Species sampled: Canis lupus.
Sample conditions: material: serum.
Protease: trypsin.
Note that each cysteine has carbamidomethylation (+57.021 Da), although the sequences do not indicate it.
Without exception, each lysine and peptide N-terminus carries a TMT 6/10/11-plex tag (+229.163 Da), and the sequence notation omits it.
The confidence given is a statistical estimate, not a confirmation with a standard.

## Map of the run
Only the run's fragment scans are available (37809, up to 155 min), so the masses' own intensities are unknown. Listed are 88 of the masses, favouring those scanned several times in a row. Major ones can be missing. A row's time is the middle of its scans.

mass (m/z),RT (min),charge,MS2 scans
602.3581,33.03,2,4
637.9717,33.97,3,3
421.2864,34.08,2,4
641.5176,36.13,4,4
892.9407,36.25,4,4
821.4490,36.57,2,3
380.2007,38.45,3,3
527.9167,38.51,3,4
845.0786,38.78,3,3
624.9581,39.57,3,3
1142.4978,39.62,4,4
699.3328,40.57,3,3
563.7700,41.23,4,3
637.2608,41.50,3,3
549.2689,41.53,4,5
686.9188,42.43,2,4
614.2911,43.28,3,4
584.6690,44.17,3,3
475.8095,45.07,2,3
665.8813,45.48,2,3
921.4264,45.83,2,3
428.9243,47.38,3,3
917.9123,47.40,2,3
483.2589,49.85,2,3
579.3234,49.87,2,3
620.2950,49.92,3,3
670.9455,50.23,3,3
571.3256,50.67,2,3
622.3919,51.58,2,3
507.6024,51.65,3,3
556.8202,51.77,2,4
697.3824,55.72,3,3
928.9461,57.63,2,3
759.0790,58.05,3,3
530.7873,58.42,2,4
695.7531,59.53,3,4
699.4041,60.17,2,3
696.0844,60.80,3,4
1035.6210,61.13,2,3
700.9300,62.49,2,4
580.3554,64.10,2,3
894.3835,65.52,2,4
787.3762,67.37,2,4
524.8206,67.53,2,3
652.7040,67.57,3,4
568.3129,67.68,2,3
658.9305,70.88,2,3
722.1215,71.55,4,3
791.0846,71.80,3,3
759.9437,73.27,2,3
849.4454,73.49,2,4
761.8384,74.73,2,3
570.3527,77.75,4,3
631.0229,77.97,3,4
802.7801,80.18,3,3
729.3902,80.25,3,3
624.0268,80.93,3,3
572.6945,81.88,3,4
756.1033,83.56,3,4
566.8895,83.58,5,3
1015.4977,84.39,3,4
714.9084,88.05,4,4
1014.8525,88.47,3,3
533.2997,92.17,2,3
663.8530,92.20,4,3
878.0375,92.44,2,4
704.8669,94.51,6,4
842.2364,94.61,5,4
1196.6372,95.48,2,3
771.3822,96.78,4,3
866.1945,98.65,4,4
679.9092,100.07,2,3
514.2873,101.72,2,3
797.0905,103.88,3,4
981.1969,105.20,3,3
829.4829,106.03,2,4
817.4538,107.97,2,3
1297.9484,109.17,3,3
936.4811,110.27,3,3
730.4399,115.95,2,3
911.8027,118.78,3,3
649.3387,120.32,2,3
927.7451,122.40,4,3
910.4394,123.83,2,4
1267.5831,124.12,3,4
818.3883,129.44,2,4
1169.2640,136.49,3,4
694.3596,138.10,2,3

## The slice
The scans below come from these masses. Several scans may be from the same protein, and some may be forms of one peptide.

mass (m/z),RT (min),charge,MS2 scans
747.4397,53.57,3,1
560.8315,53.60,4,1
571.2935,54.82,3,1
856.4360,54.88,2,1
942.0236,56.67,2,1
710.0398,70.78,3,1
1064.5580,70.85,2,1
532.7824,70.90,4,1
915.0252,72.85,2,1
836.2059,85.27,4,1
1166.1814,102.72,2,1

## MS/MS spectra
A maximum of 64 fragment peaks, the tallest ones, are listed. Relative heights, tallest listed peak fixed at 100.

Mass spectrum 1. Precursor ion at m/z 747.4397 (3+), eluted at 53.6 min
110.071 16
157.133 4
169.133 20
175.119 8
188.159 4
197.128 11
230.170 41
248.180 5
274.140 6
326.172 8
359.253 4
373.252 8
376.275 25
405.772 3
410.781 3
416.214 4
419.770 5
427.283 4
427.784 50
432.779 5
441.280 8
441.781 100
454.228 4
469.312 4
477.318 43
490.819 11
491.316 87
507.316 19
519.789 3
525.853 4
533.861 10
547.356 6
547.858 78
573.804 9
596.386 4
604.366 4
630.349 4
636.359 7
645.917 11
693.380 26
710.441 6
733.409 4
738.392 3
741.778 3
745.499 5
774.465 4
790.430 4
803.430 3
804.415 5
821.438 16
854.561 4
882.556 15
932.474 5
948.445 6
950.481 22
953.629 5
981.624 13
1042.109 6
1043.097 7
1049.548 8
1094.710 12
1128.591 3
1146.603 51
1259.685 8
Peak annotations:
| m/z | ion |
|---|---|
| 376.275 | y1 +K |
| 507.316 | y2 +M |
| 636.359 | y3 +E |
| 693.380 | y4 +G |
| 821.438 | y5 +Q |
| 950.481 | y6 +E |
| 1049.548 | y7 +V |
| 1146.603 | y8 +P |
| 573.804 | y8++ |
| 1259.685 | y9 +L |
| 630.349 | y9++ |
| 745.499 | b3 +KGT |
| 373.252 | b3++ |
| 882.556 | b4 +H |
| 441.781 | b4++ |
| 981.624 | b5 +V |
| 491.316 | b5++ |
| 1094.710 | b6 +L |
| 547.858 | b6++ |
| 596.386 | b7++ +P |
| 645.917 | b8++ +V |
| 710.441 | b9++ +E |
| 774.465 | b10++ +Q |
| 359.253 | y1-NH3 |
| 803.430 | y5-H2O |
| 804.415 | y5-NH3 |
| 932.474 | y6-H2O |
| 1128.591 | y8-H2O |
| 432.779 | b4-H2O++ |
| 854.561 | a4 |
| 953.629 | a5 |
| 169.133 | PV-CO internal |
| 197.128 | PV internal |
| 326.172 | PVE internal |
| 454.228 | PVEQ internal |
| 110.071 | Imm-H |
| 230.170 | whole tag |
ID: KGTHVLPVEQGEMK (99%)

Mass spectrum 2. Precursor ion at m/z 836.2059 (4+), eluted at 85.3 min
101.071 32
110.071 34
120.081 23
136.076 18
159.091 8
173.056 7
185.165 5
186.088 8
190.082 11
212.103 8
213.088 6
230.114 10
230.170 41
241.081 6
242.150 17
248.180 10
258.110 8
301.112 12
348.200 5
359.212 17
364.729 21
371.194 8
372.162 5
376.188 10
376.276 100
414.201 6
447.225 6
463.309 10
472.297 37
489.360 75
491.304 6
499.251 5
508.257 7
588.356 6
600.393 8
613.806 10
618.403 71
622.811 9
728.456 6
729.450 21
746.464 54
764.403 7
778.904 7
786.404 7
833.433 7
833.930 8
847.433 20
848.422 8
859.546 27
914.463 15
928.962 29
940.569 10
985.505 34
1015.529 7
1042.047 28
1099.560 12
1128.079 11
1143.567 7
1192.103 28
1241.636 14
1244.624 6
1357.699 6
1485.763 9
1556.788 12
Peak annotations:
| m/z | ion |
|---|---|
| 376.276 | y1 +K |
| 489.360 | y2 +L |
| 618.403 | y3 +E |
| 746.464 | y4 +Q |
| 859.546 | y5 +L |
| 359.212 | b1 +E |
| 472.297 | b2 +L |
| 786.404 | b5 +PCG |
| 914.463 | b6 +Q |
| 1143.567 | b8 +TQ |
| 1244.624 | b9 +T |
| 1357.699 | b10 +I |
| 1485.763 | b11 +Q |
| 1556.788 | b12 +A |
| 847.433 | b13++ +H |
| 928.962 | b14++ +Y |
| 985.505 | b15++ +I |
| 1042.047 | b16++ +L |
| 1099.560 | b17++ +N(deam) |
| 1128.079 | b18++ +G |
| 1192.103 | b19++ +Q |
| 1241.636 | b20++ +V |
| 600.393 | y3-H2O |
| 728.456 | y4-H2O |
| 364.729 | y4-H2O++ |
| 173.056 | N(deam)G internal |
| 186.088 | GQ internal |
| 212.103 | QT-H2O internal |
| 230.114 | QT internal |
| 242.150 | IQ internal |
| 258.110 | QE internal |
| 301.112 | N(deam)GQ internal |
| 371.194 | LQE internal |
| 414.201 | LN(deam)GQ internal |
| 101.071 | Imm-Q |
| 110.071 | Imm-H |
| 136.076 | Imm-Y |
| 230.170 | whole tag |
ID: ELPCGQTQTIQAHYILN(deam)GQVLQELK picked at isotope +1 (90%)

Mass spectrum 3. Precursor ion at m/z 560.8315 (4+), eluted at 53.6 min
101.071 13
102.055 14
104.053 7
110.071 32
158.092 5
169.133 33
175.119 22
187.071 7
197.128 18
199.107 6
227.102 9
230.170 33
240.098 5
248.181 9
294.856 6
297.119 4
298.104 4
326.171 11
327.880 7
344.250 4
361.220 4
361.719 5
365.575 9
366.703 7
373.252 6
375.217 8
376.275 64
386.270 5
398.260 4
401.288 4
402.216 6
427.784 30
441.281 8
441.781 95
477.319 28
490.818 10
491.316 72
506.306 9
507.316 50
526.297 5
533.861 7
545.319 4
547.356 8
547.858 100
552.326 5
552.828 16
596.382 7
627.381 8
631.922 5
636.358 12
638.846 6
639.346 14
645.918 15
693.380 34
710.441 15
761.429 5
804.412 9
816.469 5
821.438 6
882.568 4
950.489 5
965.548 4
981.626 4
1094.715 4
The same neutral mass as scan 1, at another charge and at about the same time. Recurring here: that scan's b8++, b9++, y1, y2, y3, y4, y5 and y6.
Peak annotations:
| m/z | ion |
|---|---|
| 376.275 | y1 +K |
| 507.316 | y2 +M |
| 636.358 | y3 +E |
| 693.380 | y4 +G |
| 821.438 | y5 +Q |
| 950.489 | y6 +E |
| 373.252 | b3++ +KGT |
| 441.781 | b4++ +H |
| 294.856 | b4+++ |
| 981.626 | b5 +V |
| 491.316 | b5++ |
| 327.880 | b5+++ |
| 1094.715 | b6 +L |
| 547.858 | b6++ |
| 365.575 | b6+++ |
| 596.382 | b7++ +P |
| 645.918 | b8++ +V |
| 710.441 | b9++ +E |
| 804.412 | y5-NH3 |
| 402.216 | y5-H2O++ |
| 169.133 | PV-CO internal |
| 187.071 | GE internal |
| 197.128 | PV internal |
| 326.171 | PVE internal |
| 101.071 | Imm-Q |
| 102.055 | Imm-E |
| 104.053 | Imm-M |
| 110.071 | Imm-H |
| 230.170 | whole tag |
ID: KGTHVLPVEQGEMK (99%)

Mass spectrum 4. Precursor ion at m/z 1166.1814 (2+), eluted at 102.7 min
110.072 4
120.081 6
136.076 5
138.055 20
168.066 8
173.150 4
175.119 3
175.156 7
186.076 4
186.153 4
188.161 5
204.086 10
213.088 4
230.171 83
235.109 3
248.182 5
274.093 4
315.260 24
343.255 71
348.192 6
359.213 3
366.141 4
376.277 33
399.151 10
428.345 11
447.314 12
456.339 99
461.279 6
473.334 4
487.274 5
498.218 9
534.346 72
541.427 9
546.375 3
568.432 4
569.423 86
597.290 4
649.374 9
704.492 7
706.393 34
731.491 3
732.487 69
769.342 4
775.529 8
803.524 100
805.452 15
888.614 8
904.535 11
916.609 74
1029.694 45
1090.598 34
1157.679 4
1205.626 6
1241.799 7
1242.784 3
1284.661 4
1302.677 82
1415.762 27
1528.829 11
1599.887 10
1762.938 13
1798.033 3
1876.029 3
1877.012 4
Peak annotations:
| m/z | ion |
|---|---|
| 376.277 | y1 +K |
| 447.314 | y2 +A |
| 534.346 | y3 +S |
| 649.374 | y4 +D |
| 706.393 | y5 +G |
| 904.535 | y7 +VV |
| 1090.598 | y9 +GE |
| 1205.626 | y10 +D |
| 1302.677 | y11 +P |
| 1415.762 | y12 +L |
| 1599.887 | y14 +AI |
| 1762.938 | y15 +Y |
| 1876.029 | y16 +I |
| 343.255 | b1 +L |
| 456.339 | b2 +L |
| 569.423 | b3 +I |
| 732.487 | b4 +Y |
| 803.524 | b5 +A |
| 916.609 | b6 +I |
| 1029.694 | b7 +L |
| 1798.033 | b15 |
| 1284.661 | y11-H2O |
| 315.260 | a1 |
| 428.345 | a2 |
| 541.427 | a3 |
| 704.492 | a4 |
| 775.529 | a5 |
| 888.614 | a6 |
| 1157.679 | parent-NH3++ |
| 213.088 | PD internal |
| 235.109 | YA internal |
| 348.192 | IYA internal |
| 399.151 | PDGE internal |
| 461.279 | LIYA internal |
| 498.218 | PDGEV internal |
| 597.290 | PDGEVV internal |
| 136.076 | Imm-Y |
| 230.171 | whole tag |
ID: LLIYAILPDGEVVGDSAK (99%)

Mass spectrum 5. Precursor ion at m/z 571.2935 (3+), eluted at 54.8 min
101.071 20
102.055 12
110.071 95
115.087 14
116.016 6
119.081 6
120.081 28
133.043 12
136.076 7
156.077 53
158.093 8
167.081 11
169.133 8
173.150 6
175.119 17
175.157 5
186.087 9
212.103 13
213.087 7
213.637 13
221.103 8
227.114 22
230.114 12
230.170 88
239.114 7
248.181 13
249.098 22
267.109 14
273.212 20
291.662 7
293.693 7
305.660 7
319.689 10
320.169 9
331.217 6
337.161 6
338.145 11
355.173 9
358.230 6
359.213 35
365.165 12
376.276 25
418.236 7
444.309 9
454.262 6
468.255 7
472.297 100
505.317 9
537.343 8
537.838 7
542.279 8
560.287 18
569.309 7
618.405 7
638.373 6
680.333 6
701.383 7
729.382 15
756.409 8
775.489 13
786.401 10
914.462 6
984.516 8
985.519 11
Peak annotations:
| m/z | ion |
|---|---|
| 156.077 | y1 +H |
| 227.114 | y2 +A |
| 355.173 | y3 +Q |
| 468.255 | y4 +I |
| 569.309 | y5 +T |
| 359.213 | b1 +E |
| 472.297 | b2 +L |
| 729.382 | b4 +PC |
| 786.401 | b5 +G |
| 914.462 | b6 +Q |
| 337.161 | y3-H2O |
| 338.145 | y3-NH3 |
| 680.333 | y6-NH3 |
| 331.217 | a1 |
| 701.383 | a4 |
| 101.071 | Imm-Q |
| 102.055 | Imm-E |
| 110.071 | Imm-H |
| 133.043 | Imm-C(cam) |
| 230.170 | whole tag |
ID: ELPCGQTQTIQAH (99%)

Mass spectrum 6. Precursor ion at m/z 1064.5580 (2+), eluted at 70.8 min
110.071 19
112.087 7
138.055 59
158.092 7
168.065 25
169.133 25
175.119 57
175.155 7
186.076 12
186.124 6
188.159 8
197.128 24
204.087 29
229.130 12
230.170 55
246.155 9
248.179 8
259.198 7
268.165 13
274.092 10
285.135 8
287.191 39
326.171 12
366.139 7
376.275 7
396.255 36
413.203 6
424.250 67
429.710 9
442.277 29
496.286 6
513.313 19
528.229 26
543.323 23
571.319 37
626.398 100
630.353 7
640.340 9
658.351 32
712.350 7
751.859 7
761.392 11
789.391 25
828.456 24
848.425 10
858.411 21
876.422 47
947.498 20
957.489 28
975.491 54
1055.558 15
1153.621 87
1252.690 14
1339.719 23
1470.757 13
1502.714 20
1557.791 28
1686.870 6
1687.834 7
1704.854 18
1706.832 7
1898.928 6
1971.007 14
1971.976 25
Peak annotations:
| m/z | ion |
|---|---|
| 175.119 | y1 +R |
| 246.155 | y2 +A |
| 442.277 | y4 +PV |
| 513.313 | y5 +A |
| 626.398 | y6 +I |
| 828.456 | y8 +SD |
| 1153.621 | y11 +PVE |
| 1252.690 | y12 +V |
| 1339.719 | y13 +S |
| 1470.757 | y14 +M |
| 1557.791 | y15 +S |
| 1704.854 | y16 +F |
| 287.191 | b1 +G |
| 424.250 | b2 +H |
| 571.319 | b3 +F |
| 658.351 | b4 +S |
| 789.391 | b5 +M |
| 876.422 | b6 +S |
| 975.491 | b7 +V |
| 1502.714 | b12 |
| 751.859 | b12++ |
| 158.092 | y1-NH3 |
| 229.130 | y2-NH3 |
| 496.286 | y5-NH3 |
| 1687.834 | y16-NH3 |
| 640.340 | b4-H2O |
| 858.411 | b6-H2O |
| 259.198 | a1 |
| 396.255 | a2 |
| 543.323 | a3 |
| 630.353 | a4 |
| 761.392 | a5 |
| 848.425 | a6 |
| 947.498 | a7 |
| 1055.558 | parent-H2O++ |
| 169.133 | VP-CO internal |
| 197.128 | VP internal |
| 268.165 | APV internal |
| 285.135 | HF internal |
| 326.171 | PVE internal |
| 413.203 | PVES internal |
| 528.229 | PVESD internal |
| 110.071 | Imm-H |
| 112.087 | Imm-R-NH3 |
| 230.170 | whole tag |
ID: GHFSMSVPVESDIAPVAR (99%)

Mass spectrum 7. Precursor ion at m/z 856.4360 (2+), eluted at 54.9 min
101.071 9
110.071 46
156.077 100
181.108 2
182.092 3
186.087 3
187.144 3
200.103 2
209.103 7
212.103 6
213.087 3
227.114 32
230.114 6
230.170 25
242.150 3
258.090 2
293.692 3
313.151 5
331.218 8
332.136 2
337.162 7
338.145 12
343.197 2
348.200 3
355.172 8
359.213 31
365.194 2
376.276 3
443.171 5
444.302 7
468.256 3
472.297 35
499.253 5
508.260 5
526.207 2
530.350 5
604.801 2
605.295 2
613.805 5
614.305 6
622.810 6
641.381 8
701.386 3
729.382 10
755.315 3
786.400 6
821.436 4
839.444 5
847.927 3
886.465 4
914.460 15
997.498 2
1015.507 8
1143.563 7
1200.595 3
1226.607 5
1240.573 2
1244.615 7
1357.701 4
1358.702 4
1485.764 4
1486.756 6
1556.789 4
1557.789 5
The same neutral mass as scan 5, at another charge and at about the same time. Recurring here: that scan's b2, b4, b5, b6, y1, y2, y3 and y4.
Peak annotations:
| m/z | ion |
|---|---|
| 156.077 | y1 +H |
| 227.114 | y2 +A |
| 355.172 | y3 +Q |
| 468.256 | y4 +I |
| 1240.573 | y11 |
| 359.213 | b1 +E |
| 472.297 | b2 +L |
| 729.382 | b4 +PC |
| 786.400 | b5 +G |
| 914.460 | b6 +Q |
| 1015.507 | b7 +T |
| 1143.563 | b8 +Q |
| 1244.615 | b9 +T |
| 1357.701 | b10 +I |
| 1485.764 | b11 +Q |
| 1556.789 | b12 +A |
| 209.103 | y2-H2O |
| 337.162 | y3-H2O |
| 338.145 | y3-NH3 |
| 997.498 | b7-H2O |
| 1226.607 | b9-H2O |
| 331.218 | a1 |
| 444.302 | a2 |
| 701.386 | a4 |
| 886.465 | a6 |
| 847.927 | parent-NH3++ |
| 186.087 | GQ internal |
| 200.103 | QA internal |
| 212.103 | QT-H2O internal |
| 230.114 | QT internal |
| 242.150 | IQ internal |
| 258.090 | PC internal |
| 343.197 | QTI internal |
| 443.171 | PCGQ internal |
| 101.071 | Imm-Q |
| 110.071 | Imm-H |
| 230.170 | whole tag |
| 1358.702 | b10 M+1 |
| 1486.756 | b11 M+1 |
| 1557.789 | b12 M+1 |
ID: ELPCGQTQTIQAH (99%)

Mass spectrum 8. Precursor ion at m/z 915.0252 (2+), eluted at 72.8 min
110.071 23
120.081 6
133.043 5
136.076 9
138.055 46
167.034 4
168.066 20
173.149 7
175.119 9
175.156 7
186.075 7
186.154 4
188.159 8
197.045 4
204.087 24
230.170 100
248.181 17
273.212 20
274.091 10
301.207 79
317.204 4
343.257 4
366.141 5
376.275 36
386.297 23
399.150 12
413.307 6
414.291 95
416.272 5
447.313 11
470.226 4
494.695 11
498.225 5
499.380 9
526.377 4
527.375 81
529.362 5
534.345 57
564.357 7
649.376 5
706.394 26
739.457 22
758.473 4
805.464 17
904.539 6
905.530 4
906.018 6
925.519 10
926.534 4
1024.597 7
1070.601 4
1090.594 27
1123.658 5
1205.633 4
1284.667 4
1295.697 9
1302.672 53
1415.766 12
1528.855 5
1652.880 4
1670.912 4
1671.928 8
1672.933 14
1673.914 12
Against scan 4, the neutral mass is about 502.31 Da lighter. Recurring here: that scan's y3, y4, y5, y7, y9, y10, y11 and y12. Shifted by that mass: that scan's b5 to 301.207 (b1 here), b6 to 414.291 (b2 here), b7 to 527.375 (b3 here), b15 to 1295.697 (b11 here).
Peak annotations:
| m/z | ion |
|---|---|
| 376.275 | y1 +K |
| 447.313 | y2 +A |
| 534.345 | y3 +S |
| 649.376 | y4 +D |
| 706.394 | y5 +G |
| 805.464 | y6 +V |
| 904.539 | y7 +V |
| 1090.594 | y9 +GE |
| 1205.633 | y10 +D |
| 1302.672 | y11 +P |
| 1415.766 | y12 +L |
| 1528.855 | y13 +I |
| 301.207 | b1 +A |
| 414.291 | b2 +I |
| 527.375 | b3 +L |
| 739.457 | b5 +PD |
| 925.519 | b7 +GE |
| 1024.597 | b8 +V |
| 1123.658 | b9 +V |
| 1295.697 | b11 +GD |
| 1284.667 | y11-H2O |
| 273.212 | a1 |
| 386.297 | a2 |
| 499.380 | a3 |
| 906.018 | parent-H2O++ |
| 399.150 | PDGE internal |
| 230.170 | whole tag |
ID: AILPDGEVVGDSAK (99%)

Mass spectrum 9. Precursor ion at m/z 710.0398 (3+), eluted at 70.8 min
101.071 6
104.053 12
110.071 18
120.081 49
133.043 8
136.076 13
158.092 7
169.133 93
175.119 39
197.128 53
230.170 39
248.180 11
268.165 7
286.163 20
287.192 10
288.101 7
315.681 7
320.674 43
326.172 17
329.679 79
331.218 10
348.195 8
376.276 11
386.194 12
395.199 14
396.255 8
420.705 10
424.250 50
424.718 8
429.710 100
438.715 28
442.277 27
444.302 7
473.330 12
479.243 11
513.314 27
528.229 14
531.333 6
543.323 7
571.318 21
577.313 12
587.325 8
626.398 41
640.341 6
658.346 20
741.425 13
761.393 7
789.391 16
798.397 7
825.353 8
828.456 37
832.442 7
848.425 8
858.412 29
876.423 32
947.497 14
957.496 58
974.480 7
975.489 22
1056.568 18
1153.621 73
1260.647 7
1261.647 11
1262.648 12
The same neutral mass as scan 6, in a different charge state and at about the same time. The peaks in common include scan 6's b6, b7, y1, y4, y5, y6, y8 and y11.
Peak annotations:
| m/z | ion |
|---|---|
| 175.119 | y1 +R |
| 442.277 | y4 +PVA |
| 513.314 | y5 +A |
| 626.398 | y6 +I |
| 741.425 | y7 +D |
| 828.456 | y8 +S |
| 957.496 | y9 +E |
| 1056.568 | y10 +V |
| 1153.621 | y11 +P |
| 577.313 | y11++ |
| 287.192 | b1 +G |
| 424.250 | b2 +H |
| 571.318 | b3 +F |
| 286.163 | b3++ |
| 658.346 | b4 +S |
| 329.679 | b4++ |
| 789.391 | b5 +M |
| 395.199 | b5++ |
| 876.423 | b6 +S |
| 438.715 | b6++ |
| 975.489 | b7 +V |
| 158.092 | y1-NH3 |
| 640.341 | b4-H2O |
| 320.674 | b4-H2O++ |
| 386.194 | b5-H2O++ |
| 858.412 | b6-H2O |
| 429.710 | b6-H2O++ |
| 479.243 | b7-H2O++ |
| 396.255 | a2 |
| 543.323 | a3 |
| 761.393 | a5 |
| 848.425 | a6 |
| 947.497 | a7 |
| 169.133 | VP-CO internal |
| 197.128 | VP internal |
| 268.165 | APV internal |
| 326.172 | PVE internal |
| 528.229 | PVESD internal |
| 104.053 | Imm-M |
| 110.071 | Imm-H |
| 120.081 | Imm-F |
| 230.170 | whole tag |
ID: GHFSMSVPVESDIAPVAR (99%)

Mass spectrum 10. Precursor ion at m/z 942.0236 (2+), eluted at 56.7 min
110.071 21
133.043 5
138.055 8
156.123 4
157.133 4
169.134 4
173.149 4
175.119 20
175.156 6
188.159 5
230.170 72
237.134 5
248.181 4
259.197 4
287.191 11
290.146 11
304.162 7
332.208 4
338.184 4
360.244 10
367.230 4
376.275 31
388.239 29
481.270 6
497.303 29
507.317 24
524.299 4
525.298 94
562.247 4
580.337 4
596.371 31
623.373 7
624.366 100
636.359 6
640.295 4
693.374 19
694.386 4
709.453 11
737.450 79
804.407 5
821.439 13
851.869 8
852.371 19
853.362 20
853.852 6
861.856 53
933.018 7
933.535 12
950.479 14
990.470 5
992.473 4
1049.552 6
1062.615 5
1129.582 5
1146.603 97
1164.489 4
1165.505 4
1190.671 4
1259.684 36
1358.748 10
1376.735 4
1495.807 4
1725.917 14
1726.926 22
Relative to scan 3, this peptide measures about 357.26 Da lighter. Shared peaks include scan 3's y1, y2, y3, y4, y5 and y6. Shifted by that mass: that scan's b5 to 624.366 (b4 here), b6 to 737.450 (b5 here).
Peak annotations:
| m/z | ion |
|---|---|
| 376.275 | y1 +K |
| 507.317 | y2 +M |
| 636.359 | y3 +E |
| 693.374 | y4 +G |
| 821.439 | y5 +Q |
| 950.479 | y6 +E |
| 1049.552 | y7 +V |
| 1146.603 | y8 +P |
| 1259.684 | y9 +L |
| 1358.748 | y10 +V |
| 1495.807 | y11 +H |
| 287.191 | b1 +G |
| 388.239 | b2 +T |
| 525.298 | b3 +H |
| 624.366 | b4 +V |
| 737.450 | b5 +L |
| 1062.615 | b8 +PVE |
| 1190.671 | b9 +Q |
| 1376.735 | b11 +GE |
| 804.407 | y5-NH3 |
| 1129.582 | y8-NH3 |
| 259.197 | a1 |
| 360.244 | a2 |
| 497.303 | a3 |
| 596.371 | a4 |
| 709.453 | a5 |
| 933.018 | parent-H2O++ |
| 237.134 | HV internal |
| 338.184 | THV internal |
| 640.295 | PVEQGE internal |
| 110.071 | Imm-H |
| 230.170 | whole tag |
ID: GTHVLPVEQGEMK (99%)

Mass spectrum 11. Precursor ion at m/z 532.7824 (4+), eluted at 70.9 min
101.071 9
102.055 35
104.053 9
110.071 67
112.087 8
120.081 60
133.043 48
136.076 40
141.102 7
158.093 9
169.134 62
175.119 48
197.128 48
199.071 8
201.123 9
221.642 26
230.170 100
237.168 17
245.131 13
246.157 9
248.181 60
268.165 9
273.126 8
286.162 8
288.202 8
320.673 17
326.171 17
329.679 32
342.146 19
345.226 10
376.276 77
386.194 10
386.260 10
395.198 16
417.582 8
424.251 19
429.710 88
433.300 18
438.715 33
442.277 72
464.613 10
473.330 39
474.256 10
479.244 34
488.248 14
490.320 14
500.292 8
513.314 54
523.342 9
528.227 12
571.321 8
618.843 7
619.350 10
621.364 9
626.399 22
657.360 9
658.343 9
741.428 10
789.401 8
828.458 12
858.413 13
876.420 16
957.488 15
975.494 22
The same neutral mass as scan 6, at another charge and at about the same time. Recurring here: scan 6's b6, b7, y1, y2, y4, y5, y6 and y8.
Peak annotations:
| m/z | ion |
|---|---|
| 175.119 | y1 +R |
| 246.157 | y2 +A |
| 345.226 | y3 +V |
| 442.277 | y4 +P |
| 221.642 | y4++ |
| 513.314 | y5 +A |
| 626.399 | y6 +I |
| 741.428 | y7 +D |
| 828.458 | y8 +S |
| 957.488 | y9 +E |
| 479.244 | y9++ |
| 424.251 | b2 +GH |
| 571.321 | b3 +F |
| 286.162 | b3++ |
| 658.343 | b4 +S |
| 329.679 | b4++ |
| 789.401 | b5 +M |
| 395.198 | b5++ |
| 876.420 | b6 +S |
| 438.715 | b6++ |
| 975.494 | b7 +V |
| 488.248 | b7++ |
| 158.093 | y1-NH3 |
| 320.673 | b4-H2O++ |
| 386.194 | b5-H2O++ |
| 858.413 | b6-H2O |
| 429.710 | b6-H2O++ |
| 169.134 | VP-CO internal |
| 197.128 | VP internal |
| 268.165 | APV internal |
| 326.171 | PVE internal |
| 528.227 | PVESD internal |
| 102.055 | Imm-E |
| 104.053 | Imm-M |
| 110.071 | Imm-H |
| 112.087 | Imm-R-NH3 |
| 120.081 | Imm-F |
| 230.170 | whole tag |
ID: GHFSMSVPVESDIAPVAR (99%)

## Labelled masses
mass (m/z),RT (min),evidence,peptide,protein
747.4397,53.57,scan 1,KGTHVLPVEQGEMK,A2M
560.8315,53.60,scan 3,KGTHVLPVEQGEMK,A2M
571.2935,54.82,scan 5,ELPCGQTQTIQAH,A2M
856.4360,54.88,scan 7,ELPCGQTQTIQAH,A2M
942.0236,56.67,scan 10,GTHVLPVEQGEMK,A2M
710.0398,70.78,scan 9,GHFSMSVPVESDIAPVAR,A2M
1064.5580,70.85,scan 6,GHFSMSVPVESDIAPVAR,A2M
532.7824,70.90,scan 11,GHFSMSVPVESDIAPVAR,A2M
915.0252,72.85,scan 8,AILPDGEVVGDSAK,A2M
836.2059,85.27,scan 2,ELPCGQTQTIQAHYILN(deam)GQVLQELK picked at isotope +1,A2M
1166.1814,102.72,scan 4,LLIYAILPDGEVVGDSAK,A2M

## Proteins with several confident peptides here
- Scans 1, 2, 3, 4, 5, 6, 7, 8, 9, 10 and 11: 7 peptides of Alpha-2-macroglobulin (A2M, A0A8C0PDB0). These scans cover residues 467-491 and 508-557 of its 1475 residues.